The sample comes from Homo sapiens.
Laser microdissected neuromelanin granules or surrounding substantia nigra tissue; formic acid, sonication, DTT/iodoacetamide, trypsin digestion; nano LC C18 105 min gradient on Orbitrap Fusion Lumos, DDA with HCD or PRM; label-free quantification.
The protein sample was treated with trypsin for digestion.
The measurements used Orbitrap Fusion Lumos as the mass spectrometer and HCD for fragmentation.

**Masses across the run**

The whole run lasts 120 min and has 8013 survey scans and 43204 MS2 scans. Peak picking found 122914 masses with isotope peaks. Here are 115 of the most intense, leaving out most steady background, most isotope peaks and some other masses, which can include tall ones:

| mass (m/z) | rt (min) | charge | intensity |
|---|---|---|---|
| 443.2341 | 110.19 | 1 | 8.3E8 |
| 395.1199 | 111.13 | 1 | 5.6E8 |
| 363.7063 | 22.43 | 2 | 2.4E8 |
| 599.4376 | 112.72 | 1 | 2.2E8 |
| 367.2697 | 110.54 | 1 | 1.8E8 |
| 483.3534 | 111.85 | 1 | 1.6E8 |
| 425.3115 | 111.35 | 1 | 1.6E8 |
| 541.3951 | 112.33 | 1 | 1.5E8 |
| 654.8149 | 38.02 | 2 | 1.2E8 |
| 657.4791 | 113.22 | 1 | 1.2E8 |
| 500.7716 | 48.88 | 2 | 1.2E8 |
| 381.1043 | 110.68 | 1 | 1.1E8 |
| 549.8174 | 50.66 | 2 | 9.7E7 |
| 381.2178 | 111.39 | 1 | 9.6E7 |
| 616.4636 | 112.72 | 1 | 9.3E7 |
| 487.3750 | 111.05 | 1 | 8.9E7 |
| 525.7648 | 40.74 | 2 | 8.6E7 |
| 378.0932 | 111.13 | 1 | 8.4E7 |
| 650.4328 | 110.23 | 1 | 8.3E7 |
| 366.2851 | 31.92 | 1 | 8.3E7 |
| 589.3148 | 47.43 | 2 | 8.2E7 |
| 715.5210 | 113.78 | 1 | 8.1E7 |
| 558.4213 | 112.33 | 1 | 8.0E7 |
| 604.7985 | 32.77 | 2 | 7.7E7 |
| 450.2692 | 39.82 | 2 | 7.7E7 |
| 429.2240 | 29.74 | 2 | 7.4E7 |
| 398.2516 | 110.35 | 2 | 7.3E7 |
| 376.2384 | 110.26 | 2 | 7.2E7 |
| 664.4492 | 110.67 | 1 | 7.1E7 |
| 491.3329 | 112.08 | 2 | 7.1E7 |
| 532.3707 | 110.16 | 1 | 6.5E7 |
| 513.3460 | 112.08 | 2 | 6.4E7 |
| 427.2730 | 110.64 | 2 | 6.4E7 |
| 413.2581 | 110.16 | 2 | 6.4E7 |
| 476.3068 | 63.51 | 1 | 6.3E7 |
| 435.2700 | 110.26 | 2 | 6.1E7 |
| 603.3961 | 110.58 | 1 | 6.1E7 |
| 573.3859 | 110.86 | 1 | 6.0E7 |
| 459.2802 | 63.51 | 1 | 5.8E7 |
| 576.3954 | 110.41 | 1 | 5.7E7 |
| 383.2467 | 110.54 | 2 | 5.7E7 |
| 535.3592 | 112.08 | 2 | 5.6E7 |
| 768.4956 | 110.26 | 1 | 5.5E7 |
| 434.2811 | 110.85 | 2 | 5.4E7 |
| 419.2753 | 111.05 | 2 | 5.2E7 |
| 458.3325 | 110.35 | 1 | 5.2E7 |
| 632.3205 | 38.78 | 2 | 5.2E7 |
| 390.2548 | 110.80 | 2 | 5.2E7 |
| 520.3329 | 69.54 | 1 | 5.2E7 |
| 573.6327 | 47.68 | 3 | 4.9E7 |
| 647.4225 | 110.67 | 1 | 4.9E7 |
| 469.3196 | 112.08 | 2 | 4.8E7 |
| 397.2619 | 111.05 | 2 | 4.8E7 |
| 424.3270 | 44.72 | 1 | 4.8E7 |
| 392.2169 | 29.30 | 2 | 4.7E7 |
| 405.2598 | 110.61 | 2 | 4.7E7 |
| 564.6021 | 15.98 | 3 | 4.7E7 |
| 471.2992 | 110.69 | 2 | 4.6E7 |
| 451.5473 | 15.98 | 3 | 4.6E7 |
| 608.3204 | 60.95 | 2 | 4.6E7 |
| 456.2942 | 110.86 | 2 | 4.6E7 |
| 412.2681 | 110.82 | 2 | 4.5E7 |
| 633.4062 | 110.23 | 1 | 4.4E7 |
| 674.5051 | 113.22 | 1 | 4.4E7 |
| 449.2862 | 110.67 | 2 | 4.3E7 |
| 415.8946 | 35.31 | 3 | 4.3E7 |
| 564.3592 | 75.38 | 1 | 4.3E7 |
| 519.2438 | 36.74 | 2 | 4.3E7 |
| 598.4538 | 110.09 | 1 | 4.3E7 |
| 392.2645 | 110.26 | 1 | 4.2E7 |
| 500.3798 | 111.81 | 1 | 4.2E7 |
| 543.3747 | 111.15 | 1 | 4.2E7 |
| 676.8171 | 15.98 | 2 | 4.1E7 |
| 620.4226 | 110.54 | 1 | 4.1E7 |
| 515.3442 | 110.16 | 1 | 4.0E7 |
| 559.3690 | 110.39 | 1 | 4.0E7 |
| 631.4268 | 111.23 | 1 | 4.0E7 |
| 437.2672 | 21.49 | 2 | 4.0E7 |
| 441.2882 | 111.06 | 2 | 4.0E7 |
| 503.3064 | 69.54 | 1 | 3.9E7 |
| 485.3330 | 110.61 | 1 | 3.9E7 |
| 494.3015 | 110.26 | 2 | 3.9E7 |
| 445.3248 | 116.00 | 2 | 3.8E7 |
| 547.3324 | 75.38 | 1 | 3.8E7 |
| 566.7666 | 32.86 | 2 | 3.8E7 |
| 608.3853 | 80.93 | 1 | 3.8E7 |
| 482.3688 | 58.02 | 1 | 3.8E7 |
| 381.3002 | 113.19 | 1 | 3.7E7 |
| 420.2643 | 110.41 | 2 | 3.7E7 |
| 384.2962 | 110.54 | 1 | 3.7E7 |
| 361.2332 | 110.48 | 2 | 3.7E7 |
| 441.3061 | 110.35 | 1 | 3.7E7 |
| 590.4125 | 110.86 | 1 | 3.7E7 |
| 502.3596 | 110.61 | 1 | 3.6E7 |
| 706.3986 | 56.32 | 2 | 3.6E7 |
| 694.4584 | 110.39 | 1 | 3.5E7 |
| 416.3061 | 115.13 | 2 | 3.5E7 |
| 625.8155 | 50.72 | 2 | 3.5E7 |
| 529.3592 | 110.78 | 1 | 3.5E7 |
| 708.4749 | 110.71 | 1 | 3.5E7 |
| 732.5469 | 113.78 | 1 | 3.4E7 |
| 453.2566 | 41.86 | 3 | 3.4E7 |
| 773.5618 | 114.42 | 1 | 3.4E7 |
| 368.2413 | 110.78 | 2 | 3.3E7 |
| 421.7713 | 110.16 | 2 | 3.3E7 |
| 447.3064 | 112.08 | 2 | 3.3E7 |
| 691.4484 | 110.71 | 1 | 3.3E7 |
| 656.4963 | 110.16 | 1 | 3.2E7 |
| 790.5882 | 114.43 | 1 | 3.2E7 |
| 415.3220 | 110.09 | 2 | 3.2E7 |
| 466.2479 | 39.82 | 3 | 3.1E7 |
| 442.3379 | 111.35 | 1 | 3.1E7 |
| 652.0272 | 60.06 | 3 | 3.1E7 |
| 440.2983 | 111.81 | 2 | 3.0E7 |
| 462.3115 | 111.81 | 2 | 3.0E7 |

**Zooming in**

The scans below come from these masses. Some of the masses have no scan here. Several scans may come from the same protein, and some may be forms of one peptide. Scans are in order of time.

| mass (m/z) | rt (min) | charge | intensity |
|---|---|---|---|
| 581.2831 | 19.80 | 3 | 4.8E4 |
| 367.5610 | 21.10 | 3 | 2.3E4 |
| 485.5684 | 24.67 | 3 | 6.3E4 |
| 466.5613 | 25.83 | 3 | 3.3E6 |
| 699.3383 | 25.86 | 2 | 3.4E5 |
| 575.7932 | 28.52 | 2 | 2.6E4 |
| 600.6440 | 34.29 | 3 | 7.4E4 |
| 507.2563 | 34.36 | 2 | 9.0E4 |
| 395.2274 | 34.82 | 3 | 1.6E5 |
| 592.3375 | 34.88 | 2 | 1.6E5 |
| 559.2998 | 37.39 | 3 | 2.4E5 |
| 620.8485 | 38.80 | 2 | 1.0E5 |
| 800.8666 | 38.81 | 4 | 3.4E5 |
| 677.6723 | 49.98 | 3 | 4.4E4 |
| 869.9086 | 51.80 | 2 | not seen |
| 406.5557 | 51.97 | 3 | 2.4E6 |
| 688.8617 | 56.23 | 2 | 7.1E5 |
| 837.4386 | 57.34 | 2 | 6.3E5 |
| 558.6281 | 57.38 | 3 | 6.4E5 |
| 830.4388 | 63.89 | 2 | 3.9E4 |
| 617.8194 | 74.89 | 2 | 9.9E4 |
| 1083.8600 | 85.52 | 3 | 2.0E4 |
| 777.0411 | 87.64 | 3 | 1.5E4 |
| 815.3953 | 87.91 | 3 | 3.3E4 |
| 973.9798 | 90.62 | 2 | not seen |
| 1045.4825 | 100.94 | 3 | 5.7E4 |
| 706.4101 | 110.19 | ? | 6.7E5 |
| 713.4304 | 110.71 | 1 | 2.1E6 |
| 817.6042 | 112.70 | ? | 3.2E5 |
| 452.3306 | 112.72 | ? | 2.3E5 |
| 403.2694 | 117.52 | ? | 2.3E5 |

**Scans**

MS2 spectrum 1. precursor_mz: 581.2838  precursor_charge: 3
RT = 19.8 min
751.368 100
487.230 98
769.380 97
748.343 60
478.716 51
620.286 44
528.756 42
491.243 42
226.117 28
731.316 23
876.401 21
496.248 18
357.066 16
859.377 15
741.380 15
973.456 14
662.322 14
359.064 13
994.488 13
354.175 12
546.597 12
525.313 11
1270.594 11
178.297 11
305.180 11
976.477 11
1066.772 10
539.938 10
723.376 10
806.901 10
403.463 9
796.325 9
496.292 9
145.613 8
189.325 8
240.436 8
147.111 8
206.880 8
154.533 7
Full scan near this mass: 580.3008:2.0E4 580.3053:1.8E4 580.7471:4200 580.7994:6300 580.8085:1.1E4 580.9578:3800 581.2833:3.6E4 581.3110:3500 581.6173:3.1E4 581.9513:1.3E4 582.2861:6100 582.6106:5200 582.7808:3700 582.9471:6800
Interpretation: EDLRPSAPQQEGEASK - 99%
Matched peaks: y1 147.111 | PQ internal 226.117 | y3 305.180 | PQQ internal 354.175 | y9-NH3^2 478.716 | y9^2 487.230 | y5 491.243 | b4-H2O 496.248 | y6 620.286 | y7-NH3 731.316 | a7 741.380 | y7 748.343 | b7-H2O 751.368 | b7 769.380 | y15^2 806.901 | y8-NH3 859.377 | y8 876.401 | y9 973.456 | b9-H2O 976.477 | b9 994.488

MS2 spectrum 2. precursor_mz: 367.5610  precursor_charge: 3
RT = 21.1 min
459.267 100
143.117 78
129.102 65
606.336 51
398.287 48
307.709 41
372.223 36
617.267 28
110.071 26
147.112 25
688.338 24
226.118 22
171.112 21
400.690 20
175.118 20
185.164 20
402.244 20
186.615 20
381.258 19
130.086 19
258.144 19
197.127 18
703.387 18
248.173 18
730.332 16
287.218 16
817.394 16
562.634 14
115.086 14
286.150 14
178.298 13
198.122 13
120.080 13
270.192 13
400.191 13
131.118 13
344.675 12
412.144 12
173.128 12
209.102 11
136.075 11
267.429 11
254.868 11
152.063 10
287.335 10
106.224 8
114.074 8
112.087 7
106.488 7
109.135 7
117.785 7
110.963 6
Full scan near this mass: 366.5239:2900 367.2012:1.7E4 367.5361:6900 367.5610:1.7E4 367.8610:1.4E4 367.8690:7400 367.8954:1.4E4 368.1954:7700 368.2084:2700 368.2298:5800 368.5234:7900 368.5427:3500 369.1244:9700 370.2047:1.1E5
Interpretation: RLKPFGVQR - 99%
Matched peaks: immonium R-NH3 112.087 | immonium F 120.080 | y1 175.118 | b4^2 248.173 | b2 270.192 | y2-NH3 286.150 | b3-NH3 381.258 | b3 398.287 | y3 402.244 | y4 459.267 | y5 606.336 | y6 703.387

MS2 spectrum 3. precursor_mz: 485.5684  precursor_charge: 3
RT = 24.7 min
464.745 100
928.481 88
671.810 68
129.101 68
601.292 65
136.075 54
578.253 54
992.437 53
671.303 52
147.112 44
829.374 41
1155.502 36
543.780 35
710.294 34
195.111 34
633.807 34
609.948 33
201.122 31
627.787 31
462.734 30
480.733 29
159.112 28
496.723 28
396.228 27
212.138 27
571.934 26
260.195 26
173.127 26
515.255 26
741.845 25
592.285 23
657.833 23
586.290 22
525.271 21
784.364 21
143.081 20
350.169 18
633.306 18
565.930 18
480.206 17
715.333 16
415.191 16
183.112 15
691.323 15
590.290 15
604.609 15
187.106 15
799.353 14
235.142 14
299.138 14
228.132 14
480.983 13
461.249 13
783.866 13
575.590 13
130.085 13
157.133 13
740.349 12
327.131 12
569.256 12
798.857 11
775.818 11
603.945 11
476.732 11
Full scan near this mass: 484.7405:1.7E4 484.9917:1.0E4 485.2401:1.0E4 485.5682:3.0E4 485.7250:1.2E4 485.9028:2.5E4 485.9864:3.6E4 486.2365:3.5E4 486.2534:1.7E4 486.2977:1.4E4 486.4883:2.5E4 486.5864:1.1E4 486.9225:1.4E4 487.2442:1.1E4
Interpretation: ISVYYNEASSH(+57.02)K - 70%
Matched peaks: y1-H2O 129.101 | y1-NH3 130.085 | immonium Y 136.075 | y1 147.112 | a2 173.127 | b2-H2O 183.112 | b2 201.122 | SVY internal 350.169 | y7^2 415.191 | y8^2 496.723 | y4 515.255 | y9^2 578.253 | y5 586.290 | y10^2 627.787 | y11^2 671.303 | y11^2+i 671.810 | y6 715.333 | b6 740.349 | y7 829.374 | y8 992.437 | y9 1155.502

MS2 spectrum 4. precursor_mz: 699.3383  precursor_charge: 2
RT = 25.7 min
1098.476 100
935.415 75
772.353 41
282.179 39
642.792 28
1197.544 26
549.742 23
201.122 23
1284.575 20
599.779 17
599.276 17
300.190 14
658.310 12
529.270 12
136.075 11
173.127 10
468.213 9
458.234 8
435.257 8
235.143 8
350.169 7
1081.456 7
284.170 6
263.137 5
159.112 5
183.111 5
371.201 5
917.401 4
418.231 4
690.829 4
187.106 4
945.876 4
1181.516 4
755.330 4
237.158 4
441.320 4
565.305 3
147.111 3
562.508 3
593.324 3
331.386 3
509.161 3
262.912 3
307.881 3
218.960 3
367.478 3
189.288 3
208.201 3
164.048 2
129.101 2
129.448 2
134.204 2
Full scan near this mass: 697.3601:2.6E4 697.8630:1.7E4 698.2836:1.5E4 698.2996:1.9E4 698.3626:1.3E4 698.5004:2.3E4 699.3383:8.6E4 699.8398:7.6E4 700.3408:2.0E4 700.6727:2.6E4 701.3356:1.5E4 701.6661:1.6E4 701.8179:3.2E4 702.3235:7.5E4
Interpretation: ISVYYNEASSHK - 99%
Matched peaks: y1-H2O 129.101 | immonium Y 136.075 | y1 147.111 | SV-CO internal 159.112 | a2 173.127 | b2-H2O 183.111 | SV internal 187.106 | b2 201.122 | VY-CO internal 235.143 | VY internal 263.137 | b3-H2O 282.179 | y2 284.170 | b3 300.190 | SVY internal 350.169 | y3 371.201 | y4 458.234 | y8^2 468.213 | y5 529.270 | y9^2 549.742 | y10^2 599.276 | y10^2+i 599.779 | y11^2 642.792 | y6 658.310 | y7-NH3 755.330 | y7 772.353 | y8-H2O 917.401 | y8 935.415 | y9-NH3 1081.456 | y9 1098.476 | y10 1197.544 | y11 1284.575

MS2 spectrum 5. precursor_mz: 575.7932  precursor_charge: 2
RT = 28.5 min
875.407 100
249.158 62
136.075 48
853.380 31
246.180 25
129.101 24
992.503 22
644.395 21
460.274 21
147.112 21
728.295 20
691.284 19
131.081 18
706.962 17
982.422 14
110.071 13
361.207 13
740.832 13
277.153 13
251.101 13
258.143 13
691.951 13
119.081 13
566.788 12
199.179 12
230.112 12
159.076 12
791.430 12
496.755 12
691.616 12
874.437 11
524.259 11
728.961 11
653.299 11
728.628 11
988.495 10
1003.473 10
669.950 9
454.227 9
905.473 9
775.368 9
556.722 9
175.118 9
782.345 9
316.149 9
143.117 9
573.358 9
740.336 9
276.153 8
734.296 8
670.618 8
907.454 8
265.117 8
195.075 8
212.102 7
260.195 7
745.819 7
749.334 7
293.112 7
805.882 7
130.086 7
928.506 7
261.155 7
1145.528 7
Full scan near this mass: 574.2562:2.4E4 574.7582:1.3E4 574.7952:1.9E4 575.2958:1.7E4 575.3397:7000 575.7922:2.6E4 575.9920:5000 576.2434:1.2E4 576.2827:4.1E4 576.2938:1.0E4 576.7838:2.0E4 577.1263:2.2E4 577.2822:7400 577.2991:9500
Interpretation: SASNM(+15.99)AIVDVK - 99%
Matched peaks: y1-H2O 129.101 | y1-NH3 130.086 | a2 131.081 | y1 147.112 | b2 159.076 | y2 246.180 | y3 361.207 | y4 460.274 | y9^2 496.755 | precursor-H2O^2 566.788 | y5 573.358 | y6 644.395 | y7 791.430 | y8 905.473 | y9-CH4SO 928.506 | y9 992.503

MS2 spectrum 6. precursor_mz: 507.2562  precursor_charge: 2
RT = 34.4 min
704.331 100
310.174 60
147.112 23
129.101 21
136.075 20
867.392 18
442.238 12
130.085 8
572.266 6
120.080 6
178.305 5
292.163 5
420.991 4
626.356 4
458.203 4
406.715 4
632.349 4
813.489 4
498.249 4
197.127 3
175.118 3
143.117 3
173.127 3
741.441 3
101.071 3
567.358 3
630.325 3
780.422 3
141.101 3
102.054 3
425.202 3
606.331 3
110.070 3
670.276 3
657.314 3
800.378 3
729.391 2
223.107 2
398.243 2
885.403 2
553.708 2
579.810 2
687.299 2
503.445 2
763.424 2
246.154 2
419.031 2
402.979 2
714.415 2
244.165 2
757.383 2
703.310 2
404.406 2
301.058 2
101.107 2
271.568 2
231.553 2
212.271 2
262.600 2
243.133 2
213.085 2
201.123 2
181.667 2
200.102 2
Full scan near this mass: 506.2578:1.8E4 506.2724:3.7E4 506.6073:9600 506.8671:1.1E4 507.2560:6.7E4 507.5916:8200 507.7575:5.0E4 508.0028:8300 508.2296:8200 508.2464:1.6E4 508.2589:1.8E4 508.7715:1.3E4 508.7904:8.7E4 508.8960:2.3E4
Interpretation: (+57.02)-RLDFDYK - 85%
Matched peaks: immonium K 101.107 | immonium F 120.080 | y1-H2O 129.101 | y1-NH3 130.085 | immonium Y 136.075 | y1 147.112 | y2-H2O 292.163 | y2 310.174 | y3 425.202 | b3 442.238 | precursor-H2O^2 498.249 | y4 572.266 | y5 687.299 | b5 704.331 | y6 800.378 | b6 867.392

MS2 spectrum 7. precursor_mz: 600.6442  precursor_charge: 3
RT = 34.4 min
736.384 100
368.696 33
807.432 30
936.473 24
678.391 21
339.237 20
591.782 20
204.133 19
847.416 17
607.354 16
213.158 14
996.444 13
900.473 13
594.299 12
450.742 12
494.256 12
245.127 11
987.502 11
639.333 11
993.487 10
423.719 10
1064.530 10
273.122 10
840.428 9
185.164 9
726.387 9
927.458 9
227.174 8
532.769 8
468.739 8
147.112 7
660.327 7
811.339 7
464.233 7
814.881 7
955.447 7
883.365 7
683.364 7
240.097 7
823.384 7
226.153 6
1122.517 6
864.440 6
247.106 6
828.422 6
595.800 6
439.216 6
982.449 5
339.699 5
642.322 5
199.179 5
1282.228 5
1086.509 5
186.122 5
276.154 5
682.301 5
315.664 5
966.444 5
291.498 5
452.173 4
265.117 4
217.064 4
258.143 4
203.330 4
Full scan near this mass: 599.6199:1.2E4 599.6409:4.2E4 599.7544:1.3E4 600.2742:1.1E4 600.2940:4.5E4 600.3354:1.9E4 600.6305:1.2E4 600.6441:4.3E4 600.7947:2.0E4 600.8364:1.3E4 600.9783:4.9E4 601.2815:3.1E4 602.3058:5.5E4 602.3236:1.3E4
Interpretation: KPLPGNAEEQPSLYEK - 99%
Matched peaks: y1 147.112 | b2 226.153 | y2-H2O 258.143 | y2 276.154 | b3 339.237 | b7^2 339.699 | y6^2 368.696 | y7-H2O^2 423.719 | y3 439.216 | b9^2 468.739 | b10^2 532.769 | b6 607.354 | y5 639.333 | b7 678.391 | y6 736.384 | b8 807.432 | y7-NH3 847.416 | y7 864.440 | b9 936.473 | y8 993.487 | b10 1064.530 | y9 1122.517

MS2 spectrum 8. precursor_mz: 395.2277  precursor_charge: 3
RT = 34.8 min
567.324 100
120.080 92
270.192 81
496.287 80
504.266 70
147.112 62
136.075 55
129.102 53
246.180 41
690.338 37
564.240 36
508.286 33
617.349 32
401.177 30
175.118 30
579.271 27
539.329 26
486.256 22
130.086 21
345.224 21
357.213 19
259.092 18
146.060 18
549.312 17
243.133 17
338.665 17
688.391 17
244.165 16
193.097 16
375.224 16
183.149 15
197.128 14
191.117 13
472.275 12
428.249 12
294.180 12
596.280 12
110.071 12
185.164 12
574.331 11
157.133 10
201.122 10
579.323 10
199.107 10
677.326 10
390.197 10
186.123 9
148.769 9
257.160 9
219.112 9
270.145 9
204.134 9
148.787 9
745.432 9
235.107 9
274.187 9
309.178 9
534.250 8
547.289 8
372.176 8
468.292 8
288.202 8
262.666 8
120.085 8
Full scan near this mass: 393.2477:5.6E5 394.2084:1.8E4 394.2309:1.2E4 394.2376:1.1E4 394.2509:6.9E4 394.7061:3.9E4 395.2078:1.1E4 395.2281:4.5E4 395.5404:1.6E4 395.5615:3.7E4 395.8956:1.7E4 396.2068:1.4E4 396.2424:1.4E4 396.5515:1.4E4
Interpretation: RLPEAIEEVK - 99%
Matched peaks: y1-H2O 129.102 | y1-NH3 130.086 | y1 147.112 | b3-H2O^2 175.118 | IE internal 243.133 | y2 246.180 | EE internal 259.092 | b2 270.192 | y5^2 309.178 | y3-H2O 357.213 | IEE internal 372.176 | y3 375.224 | a4 468.292 | y4-H2O 486.256 | b4 496.287 | y4 504.266 | a5 539.329 | b5-H2O 549.312 | b5 567.324 | y5 617.349 | y6 688.391

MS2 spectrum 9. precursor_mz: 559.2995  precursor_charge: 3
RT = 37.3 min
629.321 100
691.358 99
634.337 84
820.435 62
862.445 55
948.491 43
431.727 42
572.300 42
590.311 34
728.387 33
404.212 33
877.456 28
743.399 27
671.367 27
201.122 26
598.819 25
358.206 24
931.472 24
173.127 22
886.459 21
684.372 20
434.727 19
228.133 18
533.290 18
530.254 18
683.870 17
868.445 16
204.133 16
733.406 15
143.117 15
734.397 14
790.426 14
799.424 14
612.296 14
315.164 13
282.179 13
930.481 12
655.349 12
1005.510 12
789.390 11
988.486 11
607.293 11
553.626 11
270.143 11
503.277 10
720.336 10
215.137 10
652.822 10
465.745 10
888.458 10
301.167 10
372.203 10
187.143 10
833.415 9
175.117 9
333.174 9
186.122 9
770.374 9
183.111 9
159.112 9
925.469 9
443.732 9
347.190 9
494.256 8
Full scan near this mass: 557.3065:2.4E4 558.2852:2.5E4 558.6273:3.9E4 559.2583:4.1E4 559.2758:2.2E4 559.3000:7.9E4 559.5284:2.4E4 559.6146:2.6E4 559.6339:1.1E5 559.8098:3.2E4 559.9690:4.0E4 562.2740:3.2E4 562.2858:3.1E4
Interpretation: TKENVVQSVTSVAEK(+57.02) - 75%
Matched peaks: y1-H2O 186.122 | y1 204.133 | y2-H2O 315.164 | y2 333.174 | y3 404.212 | b8-H2O^2 434.727 | b8^2 443.732 | y9-H2O^2 494.256 | y4 503.277 | precursor-NH3^3 553.626 | b5 572.300 | y5 590.311 | b6 671.367 | y6 691.358 | y7 790.426 | b7 799.424 | b8-H2O 868.445 | y8 877.456 | b8 886.459 | y9-NH3 988.486 | y9 1005.510

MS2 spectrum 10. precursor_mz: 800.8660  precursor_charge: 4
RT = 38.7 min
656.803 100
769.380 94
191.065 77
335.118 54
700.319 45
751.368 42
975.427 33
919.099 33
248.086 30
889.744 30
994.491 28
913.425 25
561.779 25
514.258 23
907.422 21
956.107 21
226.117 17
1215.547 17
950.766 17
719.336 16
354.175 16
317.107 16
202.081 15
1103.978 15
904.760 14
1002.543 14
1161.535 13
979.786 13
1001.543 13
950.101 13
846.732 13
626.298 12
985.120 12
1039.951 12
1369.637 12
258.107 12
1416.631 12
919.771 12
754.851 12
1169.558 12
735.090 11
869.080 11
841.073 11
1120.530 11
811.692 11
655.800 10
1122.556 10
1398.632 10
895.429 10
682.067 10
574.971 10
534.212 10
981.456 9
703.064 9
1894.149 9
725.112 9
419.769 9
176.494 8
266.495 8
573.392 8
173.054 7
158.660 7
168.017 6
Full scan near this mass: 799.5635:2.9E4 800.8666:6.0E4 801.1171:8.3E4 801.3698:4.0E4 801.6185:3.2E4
Interpretation: EDLRPSAPQQEGEASKEKEEVAEEAQSGGD - 90%
Matched peaks: y2-H2O 173.054 | y2 191.065 | SGG internal 202.081 | PQ internal 226.117 | y3 248.086 | QE internal 258.107 | y4-H2O 317.107 | y4 335.118 | PQQ internal 354.175 | b4 514.258 | y6 534.212 | b10^2 561.779 | b11^2 626.298 | b13^2 719.336 | b7-H2O 751.368 | b14^2 754.851 | b7 769.380 | b23^3 846.732 | b24^3 889.744 | b25^3 913.425 | b26^3 956.107 | y19^2 975.427 | b27^3 985.120 | b9 994.491 | y20^2 1039.951 | y21^2 1103.978 | b10 1122.556 | b21^2 1169.558 | b25^2 1369.637

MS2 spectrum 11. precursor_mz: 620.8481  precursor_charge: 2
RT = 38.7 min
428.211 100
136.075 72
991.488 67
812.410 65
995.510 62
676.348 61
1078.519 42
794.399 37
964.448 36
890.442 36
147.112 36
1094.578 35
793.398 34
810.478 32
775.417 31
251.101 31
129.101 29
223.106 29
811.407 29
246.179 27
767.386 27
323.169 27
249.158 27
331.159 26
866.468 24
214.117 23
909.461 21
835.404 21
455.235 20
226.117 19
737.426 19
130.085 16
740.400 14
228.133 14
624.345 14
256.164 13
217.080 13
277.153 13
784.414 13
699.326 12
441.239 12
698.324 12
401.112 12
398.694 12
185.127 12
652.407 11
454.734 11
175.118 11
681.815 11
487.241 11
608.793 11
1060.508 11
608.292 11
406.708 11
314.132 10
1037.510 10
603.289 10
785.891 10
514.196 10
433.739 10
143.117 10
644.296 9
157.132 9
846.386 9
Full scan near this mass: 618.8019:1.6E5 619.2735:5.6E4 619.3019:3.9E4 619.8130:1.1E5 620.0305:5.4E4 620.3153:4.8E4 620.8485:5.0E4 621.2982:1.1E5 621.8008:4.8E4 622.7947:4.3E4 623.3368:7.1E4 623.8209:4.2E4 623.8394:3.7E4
Interpretation: RLPE(+57.02)AIEEVK - 25%; or (+57.02)-RLPEAIEEVK - 15%
Matched peaks under the best match: y1-H2O 129.101 | y1-NH3 130.085 | y1 147.112 | y2 246.179 | b7^2 433.739 | y4-NH3 487.241 | b5 624.345 | b6 737.426 | b7 866.468 | b8 995.510 | b9 1094.578

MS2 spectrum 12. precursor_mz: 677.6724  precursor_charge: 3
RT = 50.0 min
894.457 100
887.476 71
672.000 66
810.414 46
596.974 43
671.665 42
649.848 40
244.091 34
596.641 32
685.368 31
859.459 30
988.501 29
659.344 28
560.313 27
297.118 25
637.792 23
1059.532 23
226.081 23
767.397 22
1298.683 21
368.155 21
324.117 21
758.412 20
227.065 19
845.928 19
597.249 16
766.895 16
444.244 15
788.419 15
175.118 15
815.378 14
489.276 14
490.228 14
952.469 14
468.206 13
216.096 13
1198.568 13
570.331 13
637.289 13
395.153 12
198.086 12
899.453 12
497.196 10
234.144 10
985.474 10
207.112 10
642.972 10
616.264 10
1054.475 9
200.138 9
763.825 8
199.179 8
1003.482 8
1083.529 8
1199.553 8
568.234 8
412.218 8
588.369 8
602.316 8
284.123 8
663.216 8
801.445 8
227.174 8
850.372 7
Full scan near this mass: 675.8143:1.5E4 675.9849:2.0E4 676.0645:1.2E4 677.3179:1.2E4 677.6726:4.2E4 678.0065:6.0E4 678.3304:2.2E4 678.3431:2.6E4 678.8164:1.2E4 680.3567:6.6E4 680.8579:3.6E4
Interpretation: QDPASYAPDAKPSDLQLSK - 99%
Matched peaks: AK internal 200.138 | a2 216.096 | b2-H2O 226.081 | b2-NH3 227.065 | y2 234.144 | b2 244.091 | DPA internal 284.123 | b3-NH3 324.117 | b4-NH3 395.153 | PDAK internal 412.218 | y8^2 444.244 | PASYA internal 490.228 | y5 588.369 | y17^3 596.641 | y17^3+i 596.974 | y12^2 649.848 | precursor-H2O^3 671.665 | precursor-NH3^3 672.000 | y13^2 685.368 | y14^2 766.895 | y14^2+i 767.397 | y15^2 810.414 | y16^2 845.928 | y8 887.476 | y17^2 894.457 | y12 1298.683

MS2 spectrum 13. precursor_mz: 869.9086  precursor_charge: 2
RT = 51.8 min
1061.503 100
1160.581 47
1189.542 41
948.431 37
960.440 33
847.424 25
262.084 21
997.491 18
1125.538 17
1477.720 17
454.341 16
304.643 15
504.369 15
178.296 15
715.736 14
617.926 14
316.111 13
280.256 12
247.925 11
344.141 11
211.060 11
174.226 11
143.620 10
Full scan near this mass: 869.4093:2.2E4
Interpretation: NM(+15.99)GM(+15.99)IVINEGSLDGTR - 90%
Matched peaks: b2 262.084 | y9 948.431 | y11 1160.581 | y14 1477.720

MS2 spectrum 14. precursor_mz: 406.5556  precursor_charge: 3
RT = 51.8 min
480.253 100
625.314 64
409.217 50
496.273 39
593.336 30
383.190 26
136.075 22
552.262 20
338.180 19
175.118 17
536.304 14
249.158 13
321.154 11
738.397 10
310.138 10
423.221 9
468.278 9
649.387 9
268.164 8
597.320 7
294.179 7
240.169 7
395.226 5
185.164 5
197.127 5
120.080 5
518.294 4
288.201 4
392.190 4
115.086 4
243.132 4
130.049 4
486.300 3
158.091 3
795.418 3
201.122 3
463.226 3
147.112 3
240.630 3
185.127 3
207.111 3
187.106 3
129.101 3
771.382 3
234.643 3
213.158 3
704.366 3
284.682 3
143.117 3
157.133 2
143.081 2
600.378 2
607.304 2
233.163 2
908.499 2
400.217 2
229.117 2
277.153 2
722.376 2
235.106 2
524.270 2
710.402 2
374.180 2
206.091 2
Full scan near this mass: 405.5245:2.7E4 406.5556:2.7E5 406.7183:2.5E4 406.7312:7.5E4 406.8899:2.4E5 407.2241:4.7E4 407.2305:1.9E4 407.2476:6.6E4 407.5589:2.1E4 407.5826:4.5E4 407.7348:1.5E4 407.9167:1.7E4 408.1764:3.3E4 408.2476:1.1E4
Interpretation: (+57.02)-LPEVEVPQHL - 40%
Matched peaks: a1 143.117 | a2 240.169 | b2 268.164 | a4 468.278 | b4 496.273 | y9^2 524.270 | y5 593.336 | a5 597.320 | b5-H2O 607.304 | b5 625.314 | y6-H2O 704.366 | y6 722.376

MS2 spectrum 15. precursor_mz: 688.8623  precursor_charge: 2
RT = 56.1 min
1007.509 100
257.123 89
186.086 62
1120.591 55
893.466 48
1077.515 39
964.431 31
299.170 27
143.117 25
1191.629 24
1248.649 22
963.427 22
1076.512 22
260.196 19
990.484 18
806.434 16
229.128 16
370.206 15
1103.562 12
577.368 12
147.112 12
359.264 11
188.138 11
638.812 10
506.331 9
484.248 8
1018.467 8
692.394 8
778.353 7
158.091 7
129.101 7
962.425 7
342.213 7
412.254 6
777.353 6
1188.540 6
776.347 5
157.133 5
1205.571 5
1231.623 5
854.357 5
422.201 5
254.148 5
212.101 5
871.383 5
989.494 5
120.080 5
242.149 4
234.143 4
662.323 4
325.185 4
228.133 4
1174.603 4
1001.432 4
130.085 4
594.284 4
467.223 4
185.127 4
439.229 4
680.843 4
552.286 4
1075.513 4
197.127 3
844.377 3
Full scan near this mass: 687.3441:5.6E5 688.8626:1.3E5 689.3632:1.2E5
Interpretation: (+57.02)-AGALNSNDAFVLK - 85%
Matched peaks: immonium F 120.080 | y1-H2O 129.101 | y1-NH3 130.085 | y1 147.112 | AL-CO internal 157.133 | a2 158.091 | AL internal 185.127 | b2 186.086 | LN internal 228.133 | a3 229.128 | GAL internal 242.149 | b3 257.123 | y2 260.196 | ALN internal 299.170 | a4 342.213 | y3 359.264 | b4 370.206 | b5-NH3 467.223 | b5 484.248 | y4 506.331 | y10-NH3^2 552.286 | y5 577.368 | y6 692.394 | y7 806.434 | b9-NH3 854.357 | b9 871.383 | y8 893.466 | y9-H2O 989.494 | y9-NH3 990.484 | b10-NH3 1001.432 | y9 1007.509 | y10-NH3 1103.562 | y10 1120.591 | y11-NH3 1174.603 | y11 1191.629 | y12-NH3 1231.623 | y12 1248.649

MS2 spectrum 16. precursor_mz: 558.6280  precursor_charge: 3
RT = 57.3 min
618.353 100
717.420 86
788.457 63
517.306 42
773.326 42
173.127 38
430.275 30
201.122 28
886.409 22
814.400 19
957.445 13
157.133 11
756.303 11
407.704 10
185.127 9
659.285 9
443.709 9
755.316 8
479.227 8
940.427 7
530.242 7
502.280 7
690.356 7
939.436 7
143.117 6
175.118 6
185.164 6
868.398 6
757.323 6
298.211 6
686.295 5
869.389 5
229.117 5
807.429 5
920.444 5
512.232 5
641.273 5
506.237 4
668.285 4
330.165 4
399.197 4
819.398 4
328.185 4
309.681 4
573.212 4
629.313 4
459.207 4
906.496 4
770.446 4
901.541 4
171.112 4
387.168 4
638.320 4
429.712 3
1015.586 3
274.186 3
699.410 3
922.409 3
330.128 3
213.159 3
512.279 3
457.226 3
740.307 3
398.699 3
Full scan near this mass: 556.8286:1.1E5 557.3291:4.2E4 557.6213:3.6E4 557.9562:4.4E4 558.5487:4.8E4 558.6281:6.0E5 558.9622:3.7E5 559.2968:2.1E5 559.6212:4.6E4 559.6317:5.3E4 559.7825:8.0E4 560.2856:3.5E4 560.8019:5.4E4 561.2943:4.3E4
Interpretation: TVEEAENIAVTSGVVR - 99%
Matched peaks: AV-CO internal 143.117 | IA-CO internal 157.133 | AV internal 171.112 | a2 173.127 | y1 175.118 | IA internal 185.127 | b2 201.122 | VE internal 229.117 | y2 274.186 | y6^2 309.681 | EEA internal 330.128 | b3 330.165 | y4 430.275 | b4 459.207 | b5-H2O 512.232 | y5 517.306 | b5 530.242 | y6 618.353 | b6-H2O 641.273 | b6 659.285 | y7-H2O 699.410 | y7 717.420 | b7-H2O 755.316 | b7-NH3 756.303 | y8-H2O 770.446 | b7 773.326 | y8 788.457 | b8-H2O 868.398 | b8-NH3 869.389 | b8 886.409 | y9 901.541 | b9-H2O 939.436 | b9-NH3 940.427 | b9 957.445 | y10 1015.586

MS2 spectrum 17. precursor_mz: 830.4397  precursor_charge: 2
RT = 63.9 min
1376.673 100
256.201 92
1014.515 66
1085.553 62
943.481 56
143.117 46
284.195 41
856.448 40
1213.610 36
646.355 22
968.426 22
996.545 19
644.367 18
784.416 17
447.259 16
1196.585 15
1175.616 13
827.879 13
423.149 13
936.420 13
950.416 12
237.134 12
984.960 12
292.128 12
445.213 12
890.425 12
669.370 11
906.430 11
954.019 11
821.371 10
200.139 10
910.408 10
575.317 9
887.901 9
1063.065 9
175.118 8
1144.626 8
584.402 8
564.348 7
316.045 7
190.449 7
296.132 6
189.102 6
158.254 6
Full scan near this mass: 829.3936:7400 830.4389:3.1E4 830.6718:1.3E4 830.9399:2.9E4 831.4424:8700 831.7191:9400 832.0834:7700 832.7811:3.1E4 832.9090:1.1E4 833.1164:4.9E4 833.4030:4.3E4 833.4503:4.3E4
Interpretation: (+57.02)-IIYQAASPDEGALVR - 65%
Matched peaks: a1 143.117 | y1 175.118 | a2 256.201 | b2 284.195 | YQ internal 292.128 | b3 447.259 | b4 575.317 | y6 644.367 | b5 646.355 | y8 856.448 | y9 943.481 | y10 1014.515 | y11 1085.553 | y12-NH3 1196.585 | y12 1213.610 | y13 1376.673

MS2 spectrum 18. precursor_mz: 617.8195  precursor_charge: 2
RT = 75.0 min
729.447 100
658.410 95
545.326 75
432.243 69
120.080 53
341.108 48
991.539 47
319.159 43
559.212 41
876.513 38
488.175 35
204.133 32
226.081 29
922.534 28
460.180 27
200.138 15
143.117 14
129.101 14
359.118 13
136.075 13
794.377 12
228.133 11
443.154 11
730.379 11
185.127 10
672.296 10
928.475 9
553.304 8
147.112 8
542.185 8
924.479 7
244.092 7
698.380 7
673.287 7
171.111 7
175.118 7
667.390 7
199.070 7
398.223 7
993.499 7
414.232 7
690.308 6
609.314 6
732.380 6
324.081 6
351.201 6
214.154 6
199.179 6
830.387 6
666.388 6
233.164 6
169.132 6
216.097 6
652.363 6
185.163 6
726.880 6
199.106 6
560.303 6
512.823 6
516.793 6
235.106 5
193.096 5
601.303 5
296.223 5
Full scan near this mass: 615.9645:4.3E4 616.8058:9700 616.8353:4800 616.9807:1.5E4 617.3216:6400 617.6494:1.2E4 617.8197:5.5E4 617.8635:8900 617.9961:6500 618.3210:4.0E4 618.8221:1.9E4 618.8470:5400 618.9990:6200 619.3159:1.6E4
Interpretation: ENDFALIIDGK - 99%
Matched peaks: immonium F 120.080 | y1-H2O 129.101 | y1 147.112 | AL internal 185.127 | y2 204.133 | a2 216.097 | b2-H2O 226.081 | b2 244.092 | y3 319.159 | b3-H2O 341.108 | b3 359.118 | y4-H2O 414.232 | y4 432.243 | b4-H2O 488.175 | y5 545.326 | b5-H2O 559.212 | y6 658.410 | b6-H2O 672.296 | b6 690.308 | y7 729.447 | y8 876.513 | y9 991.539

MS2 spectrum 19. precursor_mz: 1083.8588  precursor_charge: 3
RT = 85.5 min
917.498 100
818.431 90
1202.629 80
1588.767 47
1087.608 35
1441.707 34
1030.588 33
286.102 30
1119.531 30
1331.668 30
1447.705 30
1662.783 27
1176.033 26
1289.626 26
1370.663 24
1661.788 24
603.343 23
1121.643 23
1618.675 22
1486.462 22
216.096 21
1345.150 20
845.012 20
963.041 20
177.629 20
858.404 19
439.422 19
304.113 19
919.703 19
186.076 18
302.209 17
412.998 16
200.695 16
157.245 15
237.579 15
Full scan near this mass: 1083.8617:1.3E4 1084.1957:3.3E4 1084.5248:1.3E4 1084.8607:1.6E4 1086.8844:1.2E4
Interpretation: SESLQQNLLHGYAFSQDEN(+0.98)GIVSQSEVIR - 90%
Matched peaks: SQ internal 216.096 | b3-H2O 286.102 | b3 304.113 | y5 603.343 | y7 818.431 | y8 917.498 | y9 1030.588 | y10 1087.608 | y11 1202.629 | y12 1331.668 | b12 1370.663 | b13 1441.707 | b14 1588.767 | y15 1661.788 | y15+i 1662.783

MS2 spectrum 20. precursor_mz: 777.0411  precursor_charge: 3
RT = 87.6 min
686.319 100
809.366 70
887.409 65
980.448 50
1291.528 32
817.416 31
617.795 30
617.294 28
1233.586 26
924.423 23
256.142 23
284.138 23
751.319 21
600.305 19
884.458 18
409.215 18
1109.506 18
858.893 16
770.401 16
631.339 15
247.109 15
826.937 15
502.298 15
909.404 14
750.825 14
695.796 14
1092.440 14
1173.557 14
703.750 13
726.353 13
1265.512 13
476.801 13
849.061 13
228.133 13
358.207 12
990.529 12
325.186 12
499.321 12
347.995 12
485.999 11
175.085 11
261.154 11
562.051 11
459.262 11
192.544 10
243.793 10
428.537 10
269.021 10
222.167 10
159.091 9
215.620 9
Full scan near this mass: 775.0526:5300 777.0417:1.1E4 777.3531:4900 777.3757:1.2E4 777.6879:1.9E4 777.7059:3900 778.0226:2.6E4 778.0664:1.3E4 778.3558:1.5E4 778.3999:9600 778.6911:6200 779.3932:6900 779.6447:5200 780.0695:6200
Interpretation: AQPVQVAEGSEPDGFWEALGGK(+57.02) - 15%; or AQPVQVAEGSEPDGFWE(+57.02)ALGGK - 10%
Matched peaks under the best match: immonium W 159.091 | LGG internal 228.133 | y2 261.154 | QPV internal 325.186 | y7^2 409.215 | y5 502.298 | y11^2 617.294 | y11^2+i 617.795 | y6 631.339 | y15-H2O^2 809.366 | y7 817.416 | y11 1233.586

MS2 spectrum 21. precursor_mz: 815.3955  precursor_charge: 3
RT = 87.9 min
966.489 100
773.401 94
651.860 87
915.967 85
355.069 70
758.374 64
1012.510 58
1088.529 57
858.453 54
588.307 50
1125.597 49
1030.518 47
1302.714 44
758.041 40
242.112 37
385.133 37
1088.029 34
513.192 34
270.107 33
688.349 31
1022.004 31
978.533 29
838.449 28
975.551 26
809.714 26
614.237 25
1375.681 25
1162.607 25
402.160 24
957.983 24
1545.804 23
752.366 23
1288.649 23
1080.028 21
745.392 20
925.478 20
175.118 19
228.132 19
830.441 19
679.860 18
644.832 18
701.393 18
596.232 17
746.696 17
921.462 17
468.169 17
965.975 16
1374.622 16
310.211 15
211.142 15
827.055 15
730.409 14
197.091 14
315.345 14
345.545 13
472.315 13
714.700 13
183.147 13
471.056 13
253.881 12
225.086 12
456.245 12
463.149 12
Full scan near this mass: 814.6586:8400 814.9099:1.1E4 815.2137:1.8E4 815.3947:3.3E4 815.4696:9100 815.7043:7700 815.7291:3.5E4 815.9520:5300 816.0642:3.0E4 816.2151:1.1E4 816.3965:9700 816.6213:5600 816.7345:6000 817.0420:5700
Interpretation: (+57.02)-DPDQTDGLGLSYLSSHIANVER - 55%; or D(+57.02)PDQTDGLGLSYLSSHIANVER - 15%
Matched peaks under the best match: y1 175.118 | GLG internal 228.132 | a2 242.112 | b2 270.107 | b3 385.133 | QTDG internal 402.160 | b4 513.192 | y5 588.307 | b5-H2O 596.232 | b5 614.237 | y11^2 644.832 | y12^2 688.349 | y6 701.393 | y21^3 758.041 | y21^3+i 758.374 | y14^2 773.401 | precursor-NH3^3 809.714 | y7 838.449 | y16^2 858.453 | y17^2 915.967 | y8 925.478 | y18-NH3^2 957.983 | y18^2 966.489 | y9 1012.510 | y19-NH3^2 1022.004 | y19^2 1030.518 | y20^2 1088.029 | y20^2+i 1088.529 | y10 1125.597 | y11 1288.649 | y12 1375.681 | y14 1545.804

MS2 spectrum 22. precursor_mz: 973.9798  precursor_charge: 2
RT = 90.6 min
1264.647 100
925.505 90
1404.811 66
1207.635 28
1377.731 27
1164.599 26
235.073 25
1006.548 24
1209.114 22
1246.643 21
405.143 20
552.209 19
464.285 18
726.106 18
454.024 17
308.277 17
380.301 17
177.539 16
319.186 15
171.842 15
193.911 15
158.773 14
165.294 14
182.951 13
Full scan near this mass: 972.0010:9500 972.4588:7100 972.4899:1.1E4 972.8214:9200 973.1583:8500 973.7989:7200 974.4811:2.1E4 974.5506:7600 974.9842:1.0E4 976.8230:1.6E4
Interpretation: M(+15.99)SSTFIGNSTAIQE(+57.02)LFK - 15%; or M(+15.99)SSTFIGNSTAIQELFK(+57.02) - 10%
Matched peaks under the best match: b2 235.073 | b4-H2O 405.143 | b5-H2O 552.209 | y8 1006.548 | y10 1207.635 | y11-H2O 1246.643 | y11 1264.647 | y12 1377.731

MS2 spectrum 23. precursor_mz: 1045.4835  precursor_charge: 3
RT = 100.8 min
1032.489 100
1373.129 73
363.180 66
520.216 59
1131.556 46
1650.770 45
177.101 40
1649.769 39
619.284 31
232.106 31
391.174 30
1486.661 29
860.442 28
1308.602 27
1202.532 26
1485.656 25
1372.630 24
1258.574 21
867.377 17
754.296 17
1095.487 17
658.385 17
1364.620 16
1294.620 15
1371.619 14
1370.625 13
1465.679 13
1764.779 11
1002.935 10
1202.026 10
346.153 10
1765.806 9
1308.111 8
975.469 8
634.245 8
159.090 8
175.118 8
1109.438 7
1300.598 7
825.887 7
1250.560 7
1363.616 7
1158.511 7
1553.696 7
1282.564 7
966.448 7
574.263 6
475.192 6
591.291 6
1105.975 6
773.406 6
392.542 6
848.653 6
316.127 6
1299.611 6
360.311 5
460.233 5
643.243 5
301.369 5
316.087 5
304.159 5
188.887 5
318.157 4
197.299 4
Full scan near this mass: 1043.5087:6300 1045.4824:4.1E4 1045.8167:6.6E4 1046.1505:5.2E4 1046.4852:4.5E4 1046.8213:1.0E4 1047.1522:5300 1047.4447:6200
Interpretation: (+57.02)-FWEVISDEHGIDPSGNYVGDSDLQLER - 65%
Matched peaks: immonium W 159.090 | y1 175.118 | a1 177.101 | y2 304.159 | WE internal 316.127 | a2 363.180 | b2 391.174 | b3 520.216 | a4 591.291 | b4 619.284 | y5 658.385 | y6 773.406 | y7 860.442 | y8 975.469 | y9 1032.489 | y10 1131.556 | y21^2 1158.511 | y22^2 1202.026 | y22^2+i 1202.532 | y23^2 1258.574 | y11 1294.620 | y24^2 1308.111 | y25-H2O^2 1363.616 | b11 1370.625 | b11+i 1371.619 | y25^2 1372.630 | y25^2+i 1373.129 | y13 1465.679 | b12 1485.656 | b12+i 1486.661 | y15 1649.769 | y15+i 1650.770 | y16 1764.779

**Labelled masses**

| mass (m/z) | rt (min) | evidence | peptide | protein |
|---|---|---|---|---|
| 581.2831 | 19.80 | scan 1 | EDLRPSAPQQEGEASK | SNCG |
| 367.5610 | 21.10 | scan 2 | RLKPFGVQR | GRHPR |
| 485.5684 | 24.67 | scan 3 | ISVYYNEASSH(+57.02)K (uncertain) | TUBB3, if the peptide is right |
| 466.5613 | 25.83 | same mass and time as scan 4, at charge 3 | ISVYYNEASSHK | TUBB3 |
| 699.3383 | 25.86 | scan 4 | ISVYYNEASSHK | TUBB3 |
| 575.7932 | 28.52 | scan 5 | SASNM(+15.99)AIVDVK | A2M |
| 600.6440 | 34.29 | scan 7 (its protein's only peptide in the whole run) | KPLPGNAEEQPSLYEK | TMEM35A (rests on one peptide) |
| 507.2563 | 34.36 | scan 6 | (+57.02)-RLDFDYK | SH3GL2 (or a close relative) |
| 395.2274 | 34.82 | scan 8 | RLPEAIEEVK | GRHPR |
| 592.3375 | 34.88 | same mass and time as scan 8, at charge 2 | RLPEAIEEVK | GRHPR |
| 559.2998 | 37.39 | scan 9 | TKENVVQSVTSVAEK(+57.02) (uncertain) | SNCG, if the peptide is right |
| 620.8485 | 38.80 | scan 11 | RLPE(+57.02)AIEEVK (only a guess) | GRHPR, if the peptide is right |
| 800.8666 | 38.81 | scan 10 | EDLRPSAPQQEGEASKEKEEVAEEAQSGGD | SNCG |
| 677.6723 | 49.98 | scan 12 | QDPASYAPDAKPSDLQLSK | MLC1 |
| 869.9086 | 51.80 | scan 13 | NM(+15.99)GM(+15.99)IVINEGSLDGTR | ATP8A1 |
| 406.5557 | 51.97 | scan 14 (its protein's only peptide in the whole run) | (+57.02)-LPEVEVPQHL (only a guess) | NUCB1, if the peptide is right (rests on one peptide) |
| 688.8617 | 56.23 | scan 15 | (+57.02)-AGALNSNDAFVLK | GSN |
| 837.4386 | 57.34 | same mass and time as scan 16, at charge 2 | TVEEAENIAVTSGVVR | SNCG |
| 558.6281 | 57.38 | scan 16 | TVEEAENIAVTSGVVR | SNCG |
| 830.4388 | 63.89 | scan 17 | (+57.02)-IIYQAASPDEGALVR (uncertain) | ATP8A1, if the peptide is right |
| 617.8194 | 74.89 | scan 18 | ENDFALIIDGK | ATP8A1 |
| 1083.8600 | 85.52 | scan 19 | SESLQQNLLHGYAFSQDEN(+0.98)GIVSQSEVIR | ATP8A1 |
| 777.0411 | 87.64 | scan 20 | AQPVQVAEGSEPDGFWEALGGK(+57.02) (only a guess) | GSN, if the peptide is right |
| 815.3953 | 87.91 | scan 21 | (+57.02)-DPDQTDGLGLSYLSSHIANVER (uncertain) | GSN, if the peptide is right |
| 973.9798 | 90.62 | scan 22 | M(+15.99)SSTFIGNSTAIQE(+57.02)LFK (only a guess) | TUBB3, if the peptide is right |
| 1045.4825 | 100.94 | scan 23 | (+57.02)-FWEVISDEHGIDPSGNYVGDSDLQLER (uncertain) | TUBB3, if the peptide is right |
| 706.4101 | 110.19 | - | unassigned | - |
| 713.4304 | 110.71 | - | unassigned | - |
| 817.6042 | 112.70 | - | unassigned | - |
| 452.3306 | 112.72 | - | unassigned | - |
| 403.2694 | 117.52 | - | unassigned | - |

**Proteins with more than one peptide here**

- Scans 1, 10 and 16: 3 peptides of Gamma-synuclein (SNCG, O76070). These scans cover residues 81-96 and 98-127 of its 127 residues. Scan 9 may belong here too.
- Scans 2 and 8: 2 peptides of Glyoxylate reductase/hydroxypyruvate reductase (GRHPR, Q9UBQ7). These scans cover residues 125-134 and 171-179 of its 328 residues. Scan 11 may belong here too.
- Scans 13, 18 and 19: 3 peptides of Phospholipid-transporting ATPase IA (ATP8A1, Q9Y2Q0). These scans cover residues 705-720, 737-747 and 1124-1152 of its 1164 residues. Scan 17 may belong here too.